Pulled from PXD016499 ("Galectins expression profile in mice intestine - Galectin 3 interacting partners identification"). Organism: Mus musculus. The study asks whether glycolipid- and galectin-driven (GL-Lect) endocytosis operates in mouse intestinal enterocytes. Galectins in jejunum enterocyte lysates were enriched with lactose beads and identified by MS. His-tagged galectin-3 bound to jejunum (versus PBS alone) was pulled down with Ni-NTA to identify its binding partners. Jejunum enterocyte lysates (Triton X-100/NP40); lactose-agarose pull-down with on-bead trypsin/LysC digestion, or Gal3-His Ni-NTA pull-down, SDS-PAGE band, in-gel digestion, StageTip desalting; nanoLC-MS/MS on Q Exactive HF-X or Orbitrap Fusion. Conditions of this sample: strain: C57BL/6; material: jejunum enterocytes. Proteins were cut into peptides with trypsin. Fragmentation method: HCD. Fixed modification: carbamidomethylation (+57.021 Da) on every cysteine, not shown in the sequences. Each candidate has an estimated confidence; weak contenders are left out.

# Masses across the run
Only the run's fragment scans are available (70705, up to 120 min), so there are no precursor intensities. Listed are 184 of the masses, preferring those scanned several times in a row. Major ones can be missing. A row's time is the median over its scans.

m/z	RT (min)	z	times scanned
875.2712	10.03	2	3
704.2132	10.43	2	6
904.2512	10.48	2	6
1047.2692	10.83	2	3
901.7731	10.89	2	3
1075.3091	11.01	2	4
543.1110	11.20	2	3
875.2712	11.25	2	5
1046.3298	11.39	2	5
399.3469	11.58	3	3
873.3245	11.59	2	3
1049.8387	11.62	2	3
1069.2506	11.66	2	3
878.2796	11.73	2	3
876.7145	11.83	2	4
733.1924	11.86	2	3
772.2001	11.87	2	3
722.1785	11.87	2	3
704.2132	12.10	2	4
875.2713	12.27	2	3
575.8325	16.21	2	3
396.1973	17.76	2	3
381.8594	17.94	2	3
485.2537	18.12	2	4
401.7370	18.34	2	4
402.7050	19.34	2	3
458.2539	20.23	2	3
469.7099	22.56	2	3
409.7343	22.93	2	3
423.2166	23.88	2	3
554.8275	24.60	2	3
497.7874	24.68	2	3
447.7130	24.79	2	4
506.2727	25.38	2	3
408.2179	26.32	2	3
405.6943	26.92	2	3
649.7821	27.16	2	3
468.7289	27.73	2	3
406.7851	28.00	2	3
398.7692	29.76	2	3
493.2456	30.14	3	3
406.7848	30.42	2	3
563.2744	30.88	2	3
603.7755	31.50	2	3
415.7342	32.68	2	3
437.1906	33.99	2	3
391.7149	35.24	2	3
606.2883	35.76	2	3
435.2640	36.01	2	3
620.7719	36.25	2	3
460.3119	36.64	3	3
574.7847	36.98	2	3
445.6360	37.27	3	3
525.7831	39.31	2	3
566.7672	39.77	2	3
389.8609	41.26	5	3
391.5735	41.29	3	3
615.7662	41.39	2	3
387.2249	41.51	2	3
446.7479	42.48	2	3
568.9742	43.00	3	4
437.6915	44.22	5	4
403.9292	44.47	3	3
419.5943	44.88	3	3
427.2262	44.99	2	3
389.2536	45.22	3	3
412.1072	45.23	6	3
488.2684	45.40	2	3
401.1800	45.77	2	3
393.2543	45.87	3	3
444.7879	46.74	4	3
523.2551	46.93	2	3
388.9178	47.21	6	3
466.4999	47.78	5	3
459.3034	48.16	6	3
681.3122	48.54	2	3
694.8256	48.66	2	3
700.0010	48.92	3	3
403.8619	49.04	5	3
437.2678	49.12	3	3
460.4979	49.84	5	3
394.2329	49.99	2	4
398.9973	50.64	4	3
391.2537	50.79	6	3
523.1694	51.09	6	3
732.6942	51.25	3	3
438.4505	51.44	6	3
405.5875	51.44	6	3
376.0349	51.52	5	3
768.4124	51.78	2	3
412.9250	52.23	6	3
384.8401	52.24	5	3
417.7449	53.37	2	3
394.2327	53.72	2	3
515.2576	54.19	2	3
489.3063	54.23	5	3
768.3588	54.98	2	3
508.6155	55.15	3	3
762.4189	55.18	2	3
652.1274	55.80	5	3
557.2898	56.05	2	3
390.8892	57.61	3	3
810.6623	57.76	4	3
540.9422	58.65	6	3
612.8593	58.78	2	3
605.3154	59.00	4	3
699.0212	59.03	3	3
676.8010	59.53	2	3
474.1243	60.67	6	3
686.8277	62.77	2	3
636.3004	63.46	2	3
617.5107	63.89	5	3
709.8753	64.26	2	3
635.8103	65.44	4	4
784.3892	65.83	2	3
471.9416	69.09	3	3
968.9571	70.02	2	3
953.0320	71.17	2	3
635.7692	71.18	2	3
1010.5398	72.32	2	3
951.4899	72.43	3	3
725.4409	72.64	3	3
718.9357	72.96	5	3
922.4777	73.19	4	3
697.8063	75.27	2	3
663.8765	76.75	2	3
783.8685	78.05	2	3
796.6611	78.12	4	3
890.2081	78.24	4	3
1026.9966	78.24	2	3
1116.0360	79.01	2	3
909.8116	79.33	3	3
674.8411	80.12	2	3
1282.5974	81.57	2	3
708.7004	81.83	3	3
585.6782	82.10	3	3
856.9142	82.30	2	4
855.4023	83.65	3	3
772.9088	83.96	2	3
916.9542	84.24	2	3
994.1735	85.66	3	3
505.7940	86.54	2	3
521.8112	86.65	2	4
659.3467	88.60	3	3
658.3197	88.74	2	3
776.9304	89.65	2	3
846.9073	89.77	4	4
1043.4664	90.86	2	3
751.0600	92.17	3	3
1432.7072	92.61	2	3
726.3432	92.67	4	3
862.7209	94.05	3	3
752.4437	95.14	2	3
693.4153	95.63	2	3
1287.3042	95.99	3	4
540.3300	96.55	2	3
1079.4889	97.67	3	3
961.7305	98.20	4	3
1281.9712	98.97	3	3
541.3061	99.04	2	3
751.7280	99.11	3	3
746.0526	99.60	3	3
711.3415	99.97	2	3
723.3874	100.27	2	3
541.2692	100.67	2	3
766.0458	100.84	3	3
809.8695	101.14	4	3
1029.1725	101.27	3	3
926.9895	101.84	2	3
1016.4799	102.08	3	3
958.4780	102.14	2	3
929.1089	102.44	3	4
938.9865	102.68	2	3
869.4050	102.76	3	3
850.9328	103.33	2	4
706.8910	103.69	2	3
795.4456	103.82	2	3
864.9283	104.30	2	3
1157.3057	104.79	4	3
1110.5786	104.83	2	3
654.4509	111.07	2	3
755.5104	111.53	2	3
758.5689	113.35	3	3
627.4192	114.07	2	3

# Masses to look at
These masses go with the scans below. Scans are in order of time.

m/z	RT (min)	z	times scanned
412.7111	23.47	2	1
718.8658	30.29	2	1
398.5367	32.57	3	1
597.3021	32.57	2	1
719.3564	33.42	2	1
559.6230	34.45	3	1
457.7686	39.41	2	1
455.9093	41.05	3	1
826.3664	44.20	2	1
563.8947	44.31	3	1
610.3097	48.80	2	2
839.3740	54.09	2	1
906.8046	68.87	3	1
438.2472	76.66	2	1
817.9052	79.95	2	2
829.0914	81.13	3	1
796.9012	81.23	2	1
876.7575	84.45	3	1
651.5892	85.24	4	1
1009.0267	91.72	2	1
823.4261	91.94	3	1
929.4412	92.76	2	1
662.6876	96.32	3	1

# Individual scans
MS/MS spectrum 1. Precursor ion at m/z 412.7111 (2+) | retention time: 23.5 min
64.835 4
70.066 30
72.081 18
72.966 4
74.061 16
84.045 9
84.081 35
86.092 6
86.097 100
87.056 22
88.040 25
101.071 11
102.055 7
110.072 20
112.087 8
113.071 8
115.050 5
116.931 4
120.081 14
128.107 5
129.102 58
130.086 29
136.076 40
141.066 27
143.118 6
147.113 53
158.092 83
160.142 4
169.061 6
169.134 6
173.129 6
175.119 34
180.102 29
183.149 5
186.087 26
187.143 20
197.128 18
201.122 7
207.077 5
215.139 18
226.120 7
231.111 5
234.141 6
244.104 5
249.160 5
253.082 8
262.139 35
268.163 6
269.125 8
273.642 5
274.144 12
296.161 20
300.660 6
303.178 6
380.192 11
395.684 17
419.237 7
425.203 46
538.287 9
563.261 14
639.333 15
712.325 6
Annotated peaks:
y1 +K	147.113
y2 +D	262.139
y3 +Y	425.203
y4 +I	538.287
y5 +T	639.333
b2 +NA	186.087
y1-H2O	129.102
y1-NH3	130.086
b2-NH3	169.061
b3-H2O	269.125
a1	87.056
a2	158.092
int(TI-CO)	187.143
int(TI-H2O)	197.128
int(TI)	215.139
immonium T	74.061
immonium K-NH3	84.081
immonium L/I	86.097
immonium D	88.040
immonium Y	136.076
Candidate sequences:
1) NATIYDK - 99%

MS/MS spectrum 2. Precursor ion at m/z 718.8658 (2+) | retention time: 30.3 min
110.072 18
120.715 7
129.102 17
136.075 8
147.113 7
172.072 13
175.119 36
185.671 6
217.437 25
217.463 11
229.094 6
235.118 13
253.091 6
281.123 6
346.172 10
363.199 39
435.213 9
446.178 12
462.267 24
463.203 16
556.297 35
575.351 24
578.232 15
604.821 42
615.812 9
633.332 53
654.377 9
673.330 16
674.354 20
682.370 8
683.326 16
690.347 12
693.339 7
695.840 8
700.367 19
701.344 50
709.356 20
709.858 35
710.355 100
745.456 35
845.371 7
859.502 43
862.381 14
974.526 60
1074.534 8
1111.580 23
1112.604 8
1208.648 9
Annotated peaks:
y1 +R	175.119
y3 +ST	363.199
y4 +V	462.267
y5 +I	575.351
y7 +GI	745.456
y8 +N	859.502
y9 +D	974.526
y10 +H	1111.580
y10(2+)	556.297
y11 +P	1208.648
y11(2+)	604.821
y12(2+) +G	633.332
b2 +GN	172.072
b3 +G	229.094
b5 +PH	463.203
b6 +D	578.232
b9 +NGI	862.381
b11 +IV	1074.534
y3-NH3	346.172
b5-NH3	446.178
a5	435.213
precursor-H2O(2+)	709.858
precursor-NH3(2+)	710.355
int(PH)	235.118
immonium H	110.072
Candidate sequences:
1) GNGPHDNGIIVSTR - 99%

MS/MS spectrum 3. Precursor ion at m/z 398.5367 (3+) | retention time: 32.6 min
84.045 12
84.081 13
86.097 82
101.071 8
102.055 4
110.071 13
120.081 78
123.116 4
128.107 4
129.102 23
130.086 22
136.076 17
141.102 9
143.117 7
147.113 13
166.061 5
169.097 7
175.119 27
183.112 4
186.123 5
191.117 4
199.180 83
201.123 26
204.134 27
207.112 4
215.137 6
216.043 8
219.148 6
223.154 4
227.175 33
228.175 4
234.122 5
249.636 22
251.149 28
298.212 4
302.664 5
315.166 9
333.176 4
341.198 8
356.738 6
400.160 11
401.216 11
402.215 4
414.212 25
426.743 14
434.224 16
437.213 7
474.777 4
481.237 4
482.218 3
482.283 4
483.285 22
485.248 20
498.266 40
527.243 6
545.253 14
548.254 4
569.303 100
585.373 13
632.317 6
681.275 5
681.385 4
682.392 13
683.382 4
Annotated peaks:
y1 +K	147.113
y2 +G	204.134
y3 +E	333.176
y4 +T	434.224
b2 +LH	251.149
b3 +Y	414.212
b4 +A	485.248
b5 +F	632.317
y1-H2O	129.102
y1-NH3	130.086
y2-H2O	186.123
y3-H2O	315.166
y5-NH3	545.253
b4-H2O(2+)	234.122
a2	223.154
immonium E-H2O	84.045
immonium K-NH3	84.081
immonium L/I	86.097
immonium Q	101.071
immonium E	102.055
immonium H	110.071
immonium F	120.081
immonium Y	136.076
Candidate sequences:
1) LHYAFQTEGK - 99%
Probable co-eluting peptide: IIAPPER, 2+, precursor 398.24. Ions: y1 175.119, b2 227.175, b3 298.212, y3 401.216, y4 498.266, y5 569.303

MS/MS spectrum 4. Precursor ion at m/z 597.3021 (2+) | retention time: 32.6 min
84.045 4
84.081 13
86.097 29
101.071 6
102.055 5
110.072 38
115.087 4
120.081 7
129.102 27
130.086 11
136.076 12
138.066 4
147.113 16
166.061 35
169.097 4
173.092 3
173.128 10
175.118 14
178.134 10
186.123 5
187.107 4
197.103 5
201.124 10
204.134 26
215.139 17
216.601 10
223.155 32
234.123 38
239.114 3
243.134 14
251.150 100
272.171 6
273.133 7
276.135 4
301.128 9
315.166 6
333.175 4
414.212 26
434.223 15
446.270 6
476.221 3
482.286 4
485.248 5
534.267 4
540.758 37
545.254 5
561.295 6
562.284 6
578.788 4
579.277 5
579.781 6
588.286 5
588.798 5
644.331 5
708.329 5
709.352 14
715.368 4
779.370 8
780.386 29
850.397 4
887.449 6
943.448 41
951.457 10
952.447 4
The same neutral mass as scan 3, at another charge and at about the same time. The peaks in common include scan 3's b2, b3, b4, y1, y2, y3 and y4.
Annotated peaks:
y1 +K	147.113
y2 +G	204.134
y3 +E	333.175
y4 +T	434.223
y5 +Q	562.284
y6 +F	709.352
y7 +A	780.386
y8 +Y	943.448
y9(2+) +H	540.758
b2 +LH	251.150
b3 +Y	414.212
b4 +A	485.248
y1-H2O	129.102
y1-NH3	130.086
y2-H2O	186.123
y2-NH3	187.107
y3-H2O	315.166
y5-NH3	545.254
y5-NH3(2+)	273.133
a2	223.155
int(FQ)	276.135
int(HY)	301.128
immonium E-H2O	84.045
immonium K-NH3	84.081
immonium L/I	86.097
immonium Q	101.071
immonium E	102.055
immonium H	110.072
immonium F	120.081
immonium Y	136.076
Candidate sequences:
1) LHYAFQTEGK - 99%

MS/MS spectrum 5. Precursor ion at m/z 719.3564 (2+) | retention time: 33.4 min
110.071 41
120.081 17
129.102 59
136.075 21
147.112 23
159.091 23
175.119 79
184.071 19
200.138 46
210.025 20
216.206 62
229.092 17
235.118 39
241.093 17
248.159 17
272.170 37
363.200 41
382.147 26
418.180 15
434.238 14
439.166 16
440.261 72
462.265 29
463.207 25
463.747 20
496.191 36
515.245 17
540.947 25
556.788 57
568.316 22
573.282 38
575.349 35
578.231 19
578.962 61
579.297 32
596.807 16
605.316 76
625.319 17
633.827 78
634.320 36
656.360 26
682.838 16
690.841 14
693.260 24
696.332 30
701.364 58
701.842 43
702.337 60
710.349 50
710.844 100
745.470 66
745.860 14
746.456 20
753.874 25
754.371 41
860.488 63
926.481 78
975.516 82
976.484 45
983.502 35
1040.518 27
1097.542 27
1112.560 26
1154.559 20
Relative to scan 2, this peptide measures about 0.98 Da heavier. Shared peaks include that scan's b3, b5, b6, y1, y3, y4, y5 and y7. Moved by the same mass, divided by the ion's charge: that scan's y8 to 860.488, y9 to 975.516, y10 to 1112.560, y10(2+) to 556.788, y11(2+) to 605.316.
Annotated peaks:
y1 +R	175.119
y3 +ST	363.200
y4 +V	462.265
y5 +I	575.349
y7 +GI	745.470
y8 +N[Deamidated]	860.488
y9 +D	975.516
y10 +H	1112.560
y10(2+)	556.788
y11(2+) +P	605.316
y12(2+) +G	633.827
y13(2+) +N	690.841
b3 +GNG	229.092
b5 +PH	463.207
b6 +D	578.231
b7 +N[Deamidated]	693.260
y11-NH3(2+)	596.807
y12-NH3(2+)	625.319
precursor-H2O(2+)	710.349
precursor-NH3(2+)	710.844
int(PH)	235.118
immonium H	110.071
Candidate sequences:
1) GNGPHDN[Deamidated]GIIVSTR - 99%

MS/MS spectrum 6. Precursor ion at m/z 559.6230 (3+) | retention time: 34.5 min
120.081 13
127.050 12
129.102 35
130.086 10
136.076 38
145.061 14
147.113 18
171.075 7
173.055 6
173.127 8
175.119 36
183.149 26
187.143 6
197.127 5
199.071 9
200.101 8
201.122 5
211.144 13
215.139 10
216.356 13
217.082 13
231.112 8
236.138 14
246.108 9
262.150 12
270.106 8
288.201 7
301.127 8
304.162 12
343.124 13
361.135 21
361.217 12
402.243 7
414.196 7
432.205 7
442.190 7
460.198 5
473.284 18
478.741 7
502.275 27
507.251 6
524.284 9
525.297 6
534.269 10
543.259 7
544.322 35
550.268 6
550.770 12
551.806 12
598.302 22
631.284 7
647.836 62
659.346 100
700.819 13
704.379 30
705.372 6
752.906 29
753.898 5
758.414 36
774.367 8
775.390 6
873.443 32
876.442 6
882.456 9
Annotated peaks:
y1 +R	175.119
y2 +E	304.162
y8(2+)	534.269
y9(2+) +Q	598.302
y10(2+) +V	647.836
y11(2+) +I	704.379
y12(2+) +P	752.906
y12(3+)	502.275
b2 +GD	173.055
b3 +P	270.106
a2	145.061
Candidate sequences:
1) GDPIVQHRPMLEER - 99%

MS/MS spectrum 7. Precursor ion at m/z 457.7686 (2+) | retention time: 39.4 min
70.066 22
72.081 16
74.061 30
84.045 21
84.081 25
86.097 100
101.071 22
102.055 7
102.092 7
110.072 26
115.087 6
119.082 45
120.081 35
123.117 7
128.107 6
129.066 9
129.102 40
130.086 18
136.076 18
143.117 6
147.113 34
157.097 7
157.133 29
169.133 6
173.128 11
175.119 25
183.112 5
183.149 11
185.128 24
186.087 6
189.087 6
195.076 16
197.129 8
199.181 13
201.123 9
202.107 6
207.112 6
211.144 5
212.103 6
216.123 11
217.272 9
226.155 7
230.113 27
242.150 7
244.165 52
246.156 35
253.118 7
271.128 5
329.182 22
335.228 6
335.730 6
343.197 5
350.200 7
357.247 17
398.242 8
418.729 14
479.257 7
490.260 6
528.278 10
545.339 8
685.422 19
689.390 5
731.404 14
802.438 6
Annotated peaks:
y1 +K	147.113
y2 +P	244.165
y3 +L	357.247
y6 +SLQ	685.422
b2 +TQ	230.113
y1-H2O	129.102
y1-NH3	130.086
y2-H2O	226.155
y7-H2O(2+)	398.242
b2-H2O	212.103
a1	74.061
int(QSL)	329.182
immonium P	70.066
immonium Q-NH3	84.045
immonium K-NH3	84.081
immonium L/I	86.097
immonium Q	101.071
Candidate sequences:
1) TQSLQLPK - 95%

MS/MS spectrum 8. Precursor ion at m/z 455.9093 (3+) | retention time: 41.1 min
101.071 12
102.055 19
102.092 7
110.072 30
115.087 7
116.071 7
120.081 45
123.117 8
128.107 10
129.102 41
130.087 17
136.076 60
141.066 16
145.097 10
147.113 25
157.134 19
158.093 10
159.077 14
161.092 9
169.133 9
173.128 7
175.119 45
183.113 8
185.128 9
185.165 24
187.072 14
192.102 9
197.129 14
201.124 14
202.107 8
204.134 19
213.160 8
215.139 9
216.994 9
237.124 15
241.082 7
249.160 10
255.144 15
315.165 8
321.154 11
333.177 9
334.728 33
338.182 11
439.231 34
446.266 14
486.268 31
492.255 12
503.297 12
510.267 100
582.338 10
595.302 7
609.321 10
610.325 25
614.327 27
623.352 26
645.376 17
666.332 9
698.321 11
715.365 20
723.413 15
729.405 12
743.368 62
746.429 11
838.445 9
Annotated peaks:
y1 +R	175.119
y2 +Y	338.182
y3 +T	439.231
y4 +A	510.267
y5 +I	623.352
b4	486.268
b5 +Q	614.327
b6 +E	743.368
y1-NH3	158.093
y2-NH3	321.154
y4-H2O	492.255
b7-H2O	838.445
immonium Q	101.071
immonium E	102.055
immonium Y	136.076
Candidate sequences:
1) SRLEQEIATYR - 90%

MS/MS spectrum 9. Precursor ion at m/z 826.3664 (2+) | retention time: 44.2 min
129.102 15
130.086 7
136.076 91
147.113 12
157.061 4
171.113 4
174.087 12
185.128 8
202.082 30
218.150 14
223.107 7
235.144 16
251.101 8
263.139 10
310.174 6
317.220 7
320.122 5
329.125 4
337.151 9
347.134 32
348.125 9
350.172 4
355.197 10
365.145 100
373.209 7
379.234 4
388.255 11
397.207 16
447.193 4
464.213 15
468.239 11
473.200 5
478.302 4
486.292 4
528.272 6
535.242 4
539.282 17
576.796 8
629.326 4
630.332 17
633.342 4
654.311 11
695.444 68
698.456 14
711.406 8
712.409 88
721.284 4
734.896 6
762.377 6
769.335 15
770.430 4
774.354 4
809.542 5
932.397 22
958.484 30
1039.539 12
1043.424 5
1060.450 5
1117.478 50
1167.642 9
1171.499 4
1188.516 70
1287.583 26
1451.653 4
Annotated peaks:
y1 +K	147.113
y2 +Y	310.174
y3 +S	397.207
y4 +A	468.239
y5 +A	539.282
y6 +D	654.311
y7 +D	769.335
y8 +Y	932.397
y9 +Q	1060.450
y10 +G	1117.478
y11 +A	1188.516
y12 +V	1287.583
b2 +NS	202.082
b3 +Y	365.145
b4 +V	464.213
y1-H2O	129.102
y1-NH3	130.086
y9-NH3	1043.424
y11-NH3	1171.499
b3-H2O	347.134
a2	174.087
a3	337.151
int(VA)	171.113
int(SY-CO)	223.107
int(YV-CO)	235.144
int(SY)	251.101
int(YV)	263.139
int(SYV)	350.172
immonium Y	136.076
Candidate sequences:
1) NSYVAGQYDDAASYK - 99%
Probable co-eluting peptide: IASTLKDNDPPIAVAK, 2+, precursor 826.97. Ions: b2 185.128, y2 218.150, y3 317.220, b4 373.209, y4 388.255, b5 486.292, y7 695.444, b9 958.484, y10 1039.539, y11 1167.642

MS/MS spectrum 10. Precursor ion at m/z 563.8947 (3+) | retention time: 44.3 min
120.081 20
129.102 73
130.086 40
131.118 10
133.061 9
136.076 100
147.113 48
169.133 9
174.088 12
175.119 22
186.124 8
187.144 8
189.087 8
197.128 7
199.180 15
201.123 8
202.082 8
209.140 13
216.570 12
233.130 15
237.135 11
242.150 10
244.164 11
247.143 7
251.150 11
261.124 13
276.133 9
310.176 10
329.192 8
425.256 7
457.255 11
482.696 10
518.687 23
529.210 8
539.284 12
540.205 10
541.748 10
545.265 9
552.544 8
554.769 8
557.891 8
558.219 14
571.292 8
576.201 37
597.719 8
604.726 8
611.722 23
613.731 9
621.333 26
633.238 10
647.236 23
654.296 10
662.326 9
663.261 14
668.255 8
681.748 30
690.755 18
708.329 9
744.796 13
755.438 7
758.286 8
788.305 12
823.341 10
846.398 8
Compared with scan 9, the neutral mass is about 37.94 Da heavier. Recurring here: that scan's b2, y1, y2 and y5.
Annotated peaks:
y1 +K	147.113
y2 +Y	310.176
y5 +AAS	539.284
y11(2+)	613.731
y12(2+) +V	663.261
y13(2+) +Y	744.796
y14(2+) +S	788.305
b2 +NS	202.082
y1-H2O	129.102
y1-NH3	130.086
y11-H2O(2+)	604.726
a2	174.088
precursor-H2O(3+)	557.891
precursor-NH3(3+)	558.219
immonium Y	136.076
Candidate sequences:
1) NSYVAGQYDDAASYK + a calcium ion in place of two protons (+37.947 Da) (site open) - 90%

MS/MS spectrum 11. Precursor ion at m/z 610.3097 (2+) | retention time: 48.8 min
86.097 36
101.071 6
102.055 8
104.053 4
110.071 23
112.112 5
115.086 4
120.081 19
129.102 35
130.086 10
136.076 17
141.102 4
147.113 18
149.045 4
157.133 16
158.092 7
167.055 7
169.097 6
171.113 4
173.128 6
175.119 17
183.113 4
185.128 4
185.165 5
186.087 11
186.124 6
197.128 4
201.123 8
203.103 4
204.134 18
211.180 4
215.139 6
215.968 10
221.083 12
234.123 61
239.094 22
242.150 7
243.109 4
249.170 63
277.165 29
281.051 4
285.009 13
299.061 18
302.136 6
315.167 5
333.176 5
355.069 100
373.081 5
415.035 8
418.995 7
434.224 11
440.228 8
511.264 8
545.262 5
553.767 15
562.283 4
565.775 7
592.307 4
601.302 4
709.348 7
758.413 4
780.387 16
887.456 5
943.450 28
Relative to scan 4, the neutral mass is about 26.02 Da heavier. Shared peaks include scan 4's y1, y2, y3, y4, y5, y6, y7 and y8. Shifted by that mass: that scan's b2 to 277.165, b3 to 440.228, b4 to 511.264.
Annotated peaks:
y1 +K	147.113
y2 +G	204.134
y3 +E	333.176
y4 +T	434.224
y5 +Q	562.283
y6 +F	709.348
y7 +A	780.387
y8 +Y	943.450
b2 +[Delta:H(2)C(2)]-LH	277.165
b3 +Y	440.228
b4 +A	511.264
y1-H2O	129.102
y1-NH3	130.086
y2-H2O	186.124
y3-H2O	315.167
a1	112.112
a2	249.170
precursor-H2O(2+)	601.302
immonium L/I	86.097
immonium Q	101.071
immonium E	102.055
immonium H	110.071
immonium F	120.081
immonium Y	136.076
Candidate sequences:
1) [Delta:H(2)C(2)]-LHYAFQTEGK - 85%
2) other - 15%

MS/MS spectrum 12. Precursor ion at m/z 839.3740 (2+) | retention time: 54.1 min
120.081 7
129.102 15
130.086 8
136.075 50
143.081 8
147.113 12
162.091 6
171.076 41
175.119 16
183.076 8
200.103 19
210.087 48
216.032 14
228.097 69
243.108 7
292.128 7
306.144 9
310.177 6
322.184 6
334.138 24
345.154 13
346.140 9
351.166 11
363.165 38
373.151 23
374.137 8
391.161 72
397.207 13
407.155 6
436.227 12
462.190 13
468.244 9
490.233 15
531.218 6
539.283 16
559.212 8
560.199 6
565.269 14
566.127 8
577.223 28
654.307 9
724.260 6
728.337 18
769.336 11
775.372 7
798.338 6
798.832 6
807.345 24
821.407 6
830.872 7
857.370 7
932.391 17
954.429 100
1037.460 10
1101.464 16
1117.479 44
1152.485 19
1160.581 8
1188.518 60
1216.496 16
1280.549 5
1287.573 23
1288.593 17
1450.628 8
Compared with scan 9, this peptide measures about 26.02 Da heavier. Recurring here: that scan's y4, y5, y6, y7, y8, y10, y11 and y12. Shifted by that mass: that scan's b2 to 228.097, b3 to 391.161, b4 to 490.233.
Annotated peaks:
y1 +K	147.113
y2 +Y	310.177
y3 +S	397.207
y4 +A	468.244
y5 +A	539.283
y6 +D	654.307
y7 +D	769.336
y8 +Y	932.391
y10 +GQ	1117.479
y11 +A	1188.518
y12 +V	1287.573
y13 +Y	1450.628
b2 +[Delta:H(2)C(2)]-NS	228.097
b3 +Y	391.161
b4 +V	490.233
y1-H2O	129.102
y1-NH3	130.086
b2-H2O	210.087
b3-H2O	373.151
b3-NH3	374.137
b7-H2O	728.337
a2	200.103
a3	363.165
precursor-NH3(2+)	830.872
int(AA)	143.081
int(QY)	292.128
int(QYD)	407.155
immonium Y	136.075
Candidate sequences:
1) [Delta:H(2)C(2)]-NSYVAGQYDDAASYK - 85%
2) other - 15%

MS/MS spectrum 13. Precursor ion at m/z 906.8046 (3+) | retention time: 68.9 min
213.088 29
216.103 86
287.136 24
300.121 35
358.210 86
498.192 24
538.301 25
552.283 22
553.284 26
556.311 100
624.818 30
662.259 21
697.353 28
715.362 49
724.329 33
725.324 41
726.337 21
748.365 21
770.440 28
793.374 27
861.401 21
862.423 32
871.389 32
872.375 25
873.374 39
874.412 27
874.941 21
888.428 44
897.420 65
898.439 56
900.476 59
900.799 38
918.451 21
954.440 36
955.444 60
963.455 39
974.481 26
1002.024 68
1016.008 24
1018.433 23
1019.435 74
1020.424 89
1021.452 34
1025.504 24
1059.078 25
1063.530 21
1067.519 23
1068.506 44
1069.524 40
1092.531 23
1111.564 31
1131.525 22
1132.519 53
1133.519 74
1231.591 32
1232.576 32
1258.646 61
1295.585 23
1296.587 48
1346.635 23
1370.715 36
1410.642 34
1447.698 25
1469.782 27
Annotated peaks:
y3 +PNK	358.210
y5 +PT	556.311
y7 +TI	770.440
y13	1370.715
y14 +V	1469.782
y19(2+)	1002.024
b6	715.362
b10	1111.564
b11(2+) +H	624.818
b16(2+)	861.401
b18(2+) +LI	974.481
y5-H2O	538.301
b6-H2O	697.353
b11-NH3	1231.591
b19-H2O(2+)	1016.008
precursor-H2O(3+)	900.476
precursor-NH3(3+)	900.799
Candidate sequences:
1) EEQSKIPEGIHVDSDGLITIPTPNK as its M+1 isotope - 90%

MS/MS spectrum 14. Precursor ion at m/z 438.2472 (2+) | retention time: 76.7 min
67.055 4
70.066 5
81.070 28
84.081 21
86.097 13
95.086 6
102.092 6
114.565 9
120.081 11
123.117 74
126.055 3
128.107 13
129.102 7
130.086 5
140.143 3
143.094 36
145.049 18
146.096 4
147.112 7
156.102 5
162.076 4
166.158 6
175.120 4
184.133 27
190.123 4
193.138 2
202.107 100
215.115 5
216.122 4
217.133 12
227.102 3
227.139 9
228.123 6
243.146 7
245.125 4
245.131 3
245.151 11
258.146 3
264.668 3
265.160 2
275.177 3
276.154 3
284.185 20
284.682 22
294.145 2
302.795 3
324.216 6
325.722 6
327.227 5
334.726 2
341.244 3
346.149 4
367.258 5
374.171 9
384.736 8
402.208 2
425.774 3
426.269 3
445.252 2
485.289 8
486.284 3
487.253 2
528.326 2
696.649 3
Annotated peaks:
y1 +K	147.112
y2 +E	276.154
b2 +[Delta:H(2)C(2)]-FA	245.131
b3 +E	374.171
b4 +I	487.253
y1-H2O	129.102
y1-NH3	130.086
y2-H2O	258.146
a1	146.096
a2	217.133
immonium K-NH3	84.081
immonium L/I	86.097
immonium F	120.081
Candidate sequences:
1) [Delta:H(2)C(2)]-FAEIIEK - 40%
2) other - 60%

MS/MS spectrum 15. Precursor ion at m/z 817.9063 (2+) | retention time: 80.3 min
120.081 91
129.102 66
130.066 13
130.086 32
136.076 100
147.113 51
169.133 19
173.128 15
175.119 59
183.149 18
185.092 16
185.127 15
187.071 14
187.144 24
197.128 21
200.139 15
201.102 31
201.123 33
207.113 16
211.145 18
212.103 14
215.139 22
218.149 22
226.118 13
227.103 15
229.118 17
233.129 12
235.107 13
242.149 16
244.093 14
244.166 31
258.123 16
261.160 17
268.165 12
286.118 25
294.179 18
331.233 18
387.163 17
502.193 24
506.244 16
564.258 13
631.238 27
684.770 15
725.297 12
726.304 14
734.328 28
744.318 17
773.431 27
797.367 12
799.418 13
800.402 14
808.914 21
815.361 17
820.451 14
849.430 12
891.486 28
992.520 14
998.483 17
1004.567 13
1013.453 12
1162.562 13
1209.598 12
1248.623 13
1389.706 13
Annotated peaks:
y1 +K	147.113
y2 +A	218.149
y3 +L	331.233
y7	820.451
y8 +A	891.486
y9 +L	1004.567
y11 +DE	1248.623
b2 +[Acetyl]-WG	286.118
b3 +T	387.163
b4 +D	502.193
b5 +E	631.238
b6 +L	744.318
b7 +A	815.361
y1-H2O	129.102
y1-NH3	130.086
y2-H2O	200.139
y2-NH3	201.123
y13-NH3	1389.706
b6-H2O	726.304
a1	201.102
a2	258.123
precursor-H2O(2+)	808.914
immonium F	120.081
Candidate sequences:
1) [Acetyl]-WGTDELAFNEVLAK - 90%

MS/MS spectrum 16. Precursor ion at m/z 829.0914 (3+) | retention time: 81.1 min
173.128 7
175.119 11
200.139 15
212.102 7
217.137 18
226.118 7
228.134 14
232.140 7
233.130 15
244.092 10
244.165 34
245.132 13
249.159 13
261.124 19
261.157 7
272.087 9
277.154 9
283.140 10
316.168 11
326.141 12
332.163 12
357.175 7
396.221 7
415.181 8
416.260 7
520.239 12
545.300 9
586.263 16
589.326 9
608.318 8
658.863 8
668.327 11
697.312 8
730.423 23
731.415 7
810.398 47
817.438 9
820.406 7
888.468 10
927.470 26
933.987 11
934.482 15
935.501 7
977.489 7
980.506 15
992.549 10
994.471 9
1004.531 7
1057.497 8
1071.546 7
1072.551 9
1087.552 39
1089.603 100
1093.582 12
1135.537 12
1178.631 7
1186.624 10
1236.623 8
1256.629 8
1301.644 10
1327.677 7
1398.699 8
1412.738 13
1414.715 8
Annotated peaks:
y1 +R	175.119
y2 +G	232.140
y4 +AI	416.260
y7 +SQV	730.423
y9 +YV	992.549
y10 +P	1089.603
y10(2+)	545.300
b4	415.181
b7 +PQG	697.312
b8 +I	810.398
b11 +PNN	1135.537
int(PQG)	283.140
int(PQGI)	396.221
int(PNNLM[Oxidation])	586.263
Candidate sequences:
1) IGEDPQGIPNNLM[Oxidation]PYVSQVAIGR as its M+1 isotope - 99%

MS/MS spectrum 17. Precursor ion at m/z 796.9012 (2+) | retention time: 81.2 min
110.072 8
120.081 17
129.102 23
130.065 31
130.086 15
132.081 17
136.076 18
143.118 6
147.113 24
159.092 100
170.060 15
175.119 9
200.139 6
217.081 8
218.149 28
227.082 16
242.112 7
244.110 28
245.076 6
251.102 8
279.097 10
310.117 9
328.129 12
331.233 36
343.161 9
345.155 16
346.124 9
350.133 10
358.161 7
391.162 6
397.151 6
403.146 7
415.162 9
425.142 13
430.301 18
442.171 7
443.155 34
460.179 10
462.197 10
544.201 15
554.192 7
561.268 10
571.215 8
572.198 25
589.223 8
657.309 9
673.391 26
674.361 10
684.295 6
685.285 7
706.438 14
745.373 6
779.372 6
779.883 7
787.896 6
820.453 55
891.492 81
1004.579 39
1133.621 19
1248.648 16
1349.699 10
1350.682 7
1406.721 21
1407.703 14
Compared with scan 15, the neutral mass is about 42.01 Da lighter. Recurring here: that scan's y1, y2, y3, y7, y8, y9 and y11. Shifted by that mass: that scan's b2 to 244.110, b3 to 345.155, b4 to 460.179, b5 to 589.223.
Annotated peaks:
y1 +K	147.113
y2 +A	218.149
y3 +L	331.233
y4 +V	430.301
y6 +NE	673.391
y7 +F	820.453
y8 +A	891.492
y9 +L	1004.579
y10 +E	1133.621
y11 +D	1248.648
y12 +T	1349.699
y13 +G	1406.721
b2 +WG	244.110
b3 +T	345.155
b4 +D	460.179
b5 +E	589.223
y1-H2O	129.102
y1-NH3	130.086
y2-H2O	200.139
b4-H2O	442.171
b5-H2O	571.215
b6-H2O	684.295
precursor-H2O(2+)	787.896
int(TD)	217.081
int(DE)	245.076
int(NEV)	343.161
int(TDE)	346.124
int(DEL)	358.161
int(FNE)	391.162
int(GTDE)	403.146
int(AFNE)	462.197
immonium F	120.081
immonium W	159.092
Candidate sequences:
1) WGTDELAFNEVLAK - 99%

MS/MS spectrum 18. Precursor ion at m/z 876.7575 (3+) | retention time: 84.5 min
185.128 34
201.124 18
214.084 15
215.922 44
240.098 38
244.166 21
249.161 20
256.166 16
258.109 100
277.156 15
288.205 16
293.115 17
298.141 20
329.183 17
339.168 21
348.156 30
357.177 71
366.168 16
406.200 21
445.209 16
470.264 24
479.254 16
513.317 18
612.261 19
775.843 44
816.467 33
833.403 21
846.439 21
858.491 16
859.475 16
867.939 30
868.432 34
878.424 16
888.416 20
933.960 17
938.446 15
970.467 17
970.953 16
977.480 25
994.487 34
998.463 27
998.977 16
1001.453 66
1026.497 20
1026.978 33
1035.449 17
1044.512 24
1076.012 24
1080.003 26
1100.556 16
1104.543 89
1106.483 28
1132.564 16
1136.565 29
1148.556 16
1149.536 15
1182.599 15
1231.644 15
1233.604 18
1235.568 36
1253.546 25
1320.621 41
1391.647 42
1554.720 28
Annotated peaks:
y9	1104.543
y10 +E	1233.604
y11 +S	1320.621
y12 +A	1391.647
y13 +Y	1554.720
y16(2+) +LAQ	933.960
y17(2+) +E	998.463
y18(2+) +Y	1080.003
y19(2+) +L	1136.565
b2 +[Acetyl]-TN	258.109
b3 +V	357.177
b4 +L	470.264
b2-H2O	240.098
b3-H2O	339.168
a3	329.183
int(LYE)	406.200
Candidate sequences:
1) [Acetyl]-TNVLYELAQYASEPSEQEHLHK - 40%
2) other - 60%

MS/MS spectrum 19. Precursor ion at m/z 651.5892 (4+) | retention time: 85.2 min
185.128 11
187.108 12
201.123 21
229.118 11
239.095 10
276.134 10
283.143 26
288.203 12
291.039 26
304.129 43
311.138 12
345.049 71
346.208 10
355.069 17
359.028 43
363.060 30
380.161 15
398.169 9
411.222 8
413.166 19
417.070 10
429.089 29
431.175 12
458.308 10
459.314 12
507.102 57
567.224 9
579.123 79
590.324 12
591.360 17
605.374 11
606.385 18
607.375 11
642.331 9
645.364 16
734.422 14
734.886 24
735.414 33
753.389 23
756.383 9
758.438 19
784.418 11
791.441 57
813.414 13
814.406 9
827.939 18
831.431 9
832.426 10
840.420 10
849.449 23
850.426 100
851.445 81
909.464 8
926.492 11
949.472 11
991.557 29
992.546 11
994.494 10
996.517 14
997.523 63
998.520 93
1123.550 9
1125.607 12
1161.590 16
Annotated peaks:
y3 +TYK	411.222
y7	813.414
y8 +L	926.492
y9 +A	997.523
y13(2+)	734.886
y14(2+) +V	784.418
y15(2+) +S	827.939
y23(3+)	849.449
b9	949.472
y8-NH3	909.464
Candidate sequences:
1) GGIRYSTDVSVDEVKALASLMTYK - 90%

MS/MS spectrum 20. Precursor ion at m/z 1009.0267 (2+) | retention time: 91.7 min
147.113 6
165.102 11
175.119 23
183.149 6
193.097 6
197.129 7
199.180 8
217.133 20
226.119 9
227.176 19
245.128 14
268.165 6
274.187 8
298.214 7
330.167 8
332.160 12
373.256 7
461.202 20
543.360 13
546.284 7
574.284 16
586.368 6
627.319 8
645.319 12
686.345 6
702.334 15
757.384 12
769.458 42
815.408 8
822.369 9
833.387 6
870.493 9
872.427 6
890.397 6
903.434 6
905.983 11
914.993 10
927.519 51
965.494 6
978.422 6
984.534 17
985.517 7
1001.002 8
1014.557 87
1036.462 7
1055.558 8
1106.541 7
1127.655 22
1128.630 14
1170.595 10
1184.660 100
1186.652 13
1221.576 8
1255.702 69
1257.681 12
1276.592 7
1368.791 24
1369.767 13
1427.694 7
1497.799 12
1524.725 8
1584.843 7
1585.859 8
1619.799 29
Annotated peaks:
y1 +R	175.119
y2 +V	274.187
y3 +V	373.256
y5 +GL	543.360
y7 +PE	769.458
y8 +T	870.493
y9 +G	927.519
y10 +S	1014.557
y11 +L	1127.655
y12 +G	1184.660
y13 +A	1255.702
y14 +L	1368.791
y15 +E	1497.799
y16 +S	1584.843
y18(2+) +PF	914.993
b8	833.387
b9 +G	890.397
y18-H2O(2+)	905.983
int(PF-CO)	217.133
int(PF)	245.128
int(SEL)	330.167
int(PFS)	332.160
int(PFSE)	461.202
int(PFSEL)	574.284
int(PFSELA)	645.319
y16 13C	1585.859
Candidate sequences:
1) GMPFSELAGLSGTPEGLVVR - 99%

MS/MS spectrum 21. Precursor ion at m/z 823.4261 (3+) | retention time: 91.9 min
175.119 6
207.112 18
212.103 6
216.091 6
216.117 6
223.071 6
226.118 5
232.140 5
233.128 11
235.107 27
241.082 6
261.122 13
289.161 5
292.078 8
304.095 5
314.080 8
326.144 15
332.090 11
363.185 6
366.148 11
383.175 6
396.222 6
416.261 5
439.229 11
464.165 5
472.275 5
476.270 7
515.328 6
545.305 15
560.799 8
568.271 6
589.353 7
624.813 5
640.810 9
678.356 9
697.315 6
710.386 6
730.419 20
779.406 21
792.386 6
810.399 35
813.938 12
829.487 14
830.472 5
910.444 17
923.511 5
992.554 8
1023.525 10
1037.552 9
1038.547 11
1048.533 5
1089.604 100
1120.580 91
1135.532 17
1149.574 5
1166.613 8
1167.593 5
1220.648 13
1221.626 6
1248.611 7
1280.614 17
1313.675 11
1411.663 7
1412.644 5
Annotated peaks:
y1 +R	175.119
y2 +G	232.140
y4 +AI	416.261
y5 +V	515.328
y7 +SQ	730.419
y8 +V	829.487
y9 +Y	992.554
y10 +P	1089.604
y10(2+)	545.305
y11 +M	1220.648
y21(2+)	1149.574
b7	697.315
b8 +I	810.399
b11 +PNN	1135.532
b12 +L	1248.611
b8-H2O	792.386
int(PNN)	326.144
int(PQGI)	396.222
int(IPNN)	439.229
Candidate sequences:
1) IGEDPQGIPNNLMPYVSQVAIGR - 99%

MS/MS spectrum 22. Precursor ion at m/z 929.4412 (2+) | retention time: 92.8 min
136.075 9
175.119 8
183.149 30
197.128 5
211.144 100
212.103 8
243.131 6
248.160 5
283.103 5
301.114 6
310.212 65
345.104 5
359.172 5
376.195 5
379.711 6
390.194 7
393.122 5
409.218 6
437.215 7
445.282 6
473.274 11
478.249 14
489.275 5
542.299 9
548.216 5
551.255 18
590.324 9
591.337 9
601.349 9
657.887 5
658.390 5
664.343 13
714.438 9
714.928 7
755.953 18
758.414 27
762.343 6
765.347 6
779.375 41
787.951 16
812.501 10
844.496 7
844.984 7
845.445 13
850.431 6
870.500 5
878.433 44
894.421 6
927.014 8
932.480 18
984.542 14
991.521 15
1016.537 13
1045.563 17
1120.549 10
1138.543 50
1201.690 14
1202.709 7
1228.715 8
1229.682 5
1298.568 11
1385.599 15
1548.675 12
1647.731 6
Annotated peaks:
y2 +TK	248.160
y4 +TE	478.249
y5 +I	591.337
y8 +DGM	894.421
y10 +PF	1138.543
y11 +C	1298.568
y12 +S	1385.599
y13 +Y	1548.675
y14 +V	1647.731
b2 +[Delta:H(2)C(2)]-IA	211.144
b3 +V	310.212
b4 +Y	473.274
b5-H2O	542.299
a2	183.149
a4	445.282
int(PFDGM)	548.216
immonium Y	136.075
Candidate sequences:
1) [Delta:H(2)C(2)]-IAVYSCPFDGMITETK - 85%
2) other - 15%

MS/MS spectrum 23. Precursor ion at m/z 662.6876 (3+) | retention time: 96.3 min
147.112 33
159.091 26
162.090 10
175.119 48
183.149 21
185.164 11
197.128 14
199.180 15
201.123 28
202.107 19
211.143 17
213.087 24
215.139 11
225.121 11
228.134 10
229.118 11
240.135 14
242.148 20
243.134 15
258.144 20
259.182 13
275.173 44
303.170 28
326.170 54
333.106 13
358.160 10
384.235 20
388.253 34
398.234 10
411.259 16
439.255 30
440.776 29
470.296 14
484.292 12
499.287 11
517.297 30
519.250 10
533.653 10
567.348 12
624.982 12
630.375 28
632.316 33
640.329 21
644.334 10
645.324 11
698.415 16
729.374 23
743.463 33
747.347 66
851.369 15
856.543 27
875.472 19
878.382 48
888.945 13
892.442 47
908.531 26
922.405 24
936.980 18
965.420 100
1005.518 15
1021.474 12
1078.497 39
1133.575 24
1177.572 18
Annotated peaks:
y1 +K	147.112
y2 +Q	275.173
y3 +I	388.253
y4 +E	517.297
y5 +D	632.316
y6 +D	747.347
y7 +M	878.382
y8 +S	965.420
y9 +L	1078.497
y10 +V	1177.572
y16(2+)	936.980
b2 +LP	211.143
b3 +D	326.170
b4 +L	439.255
b8	908.531
y2-NH3	258.144
y4-H2O	499.287
a2	183.149
a4	411.259
int(LS)	201.123
int(PD)	213.087
int(EI-CO)	215.139
int(EI-H2O)	225.121
int(DL)	229.118
int(IQ)	242.148
int(EI)	243.134
int(DEI)	358.160
int(DLIK)	470.296
int(PDLIK)	567.348
Candidate sequences:
1) LPDLIKEVLSMDDEIQK - 99%

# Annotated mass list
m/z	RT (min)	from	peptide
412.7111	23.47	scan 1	NATIYDK
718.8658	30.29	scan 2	GNGPHDNGIIVSTR
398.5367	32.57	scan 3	LHYAFQTEGK
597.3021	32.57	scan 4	LHYAFQTEGK
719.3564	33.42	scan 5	GNGPHDN[Deamidated]GIIVSTR
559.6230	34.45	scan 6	GDPIVQHRPMLEER
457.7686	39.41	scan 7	TQSLQLPK
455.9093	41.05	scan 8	SRLEQEIATYR
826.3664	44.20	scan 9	NSYVAGQYDDAASYK
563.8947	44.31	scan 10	NSYVAGQYDDAASYK, carrying a calcium ion in place of two protons (+37.947 Da) at an undetermined site
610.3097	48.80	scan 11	[Delta:H(2)C(2)]-LHYAFQTEGK
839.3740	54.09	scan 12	[Delta:H(2)C(2)]-NSYVAGQYDDAASYK
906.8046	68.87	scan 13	EEQSKIPEGIHVDSDGLITIPTPNK as its M+1 isotope
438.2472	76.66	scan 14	[Delta:H(2)C(2)]-FAEIIEK (only a guess)
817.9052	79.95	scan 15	[Acetyl]-WGTDELAFNEVLAK
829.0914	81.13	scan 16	IGEDPQGIPNNLM[Oxidation]PYVSQVAIGR as its M+1 isotope
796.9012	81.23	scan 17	WGTDELAFNEVLAK
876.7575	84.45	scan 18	[Acetyl]-TNVLYELAQYASEPSEQEHLHK (only a guess)
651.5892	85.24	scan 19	GGIRYSTDVSVDEVKALASLMTYK
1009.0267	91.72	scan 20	GMPFSELAGLSGTPEGLVVR
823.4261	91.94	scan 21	IGEDPQGIPNNLMPYVSQVAIGR
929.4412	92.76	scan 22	[Delta:H(2)C(2)]-IAVYSCPFDGMITETK
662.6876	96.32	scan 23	LPDLIKEVLSMDDEIQK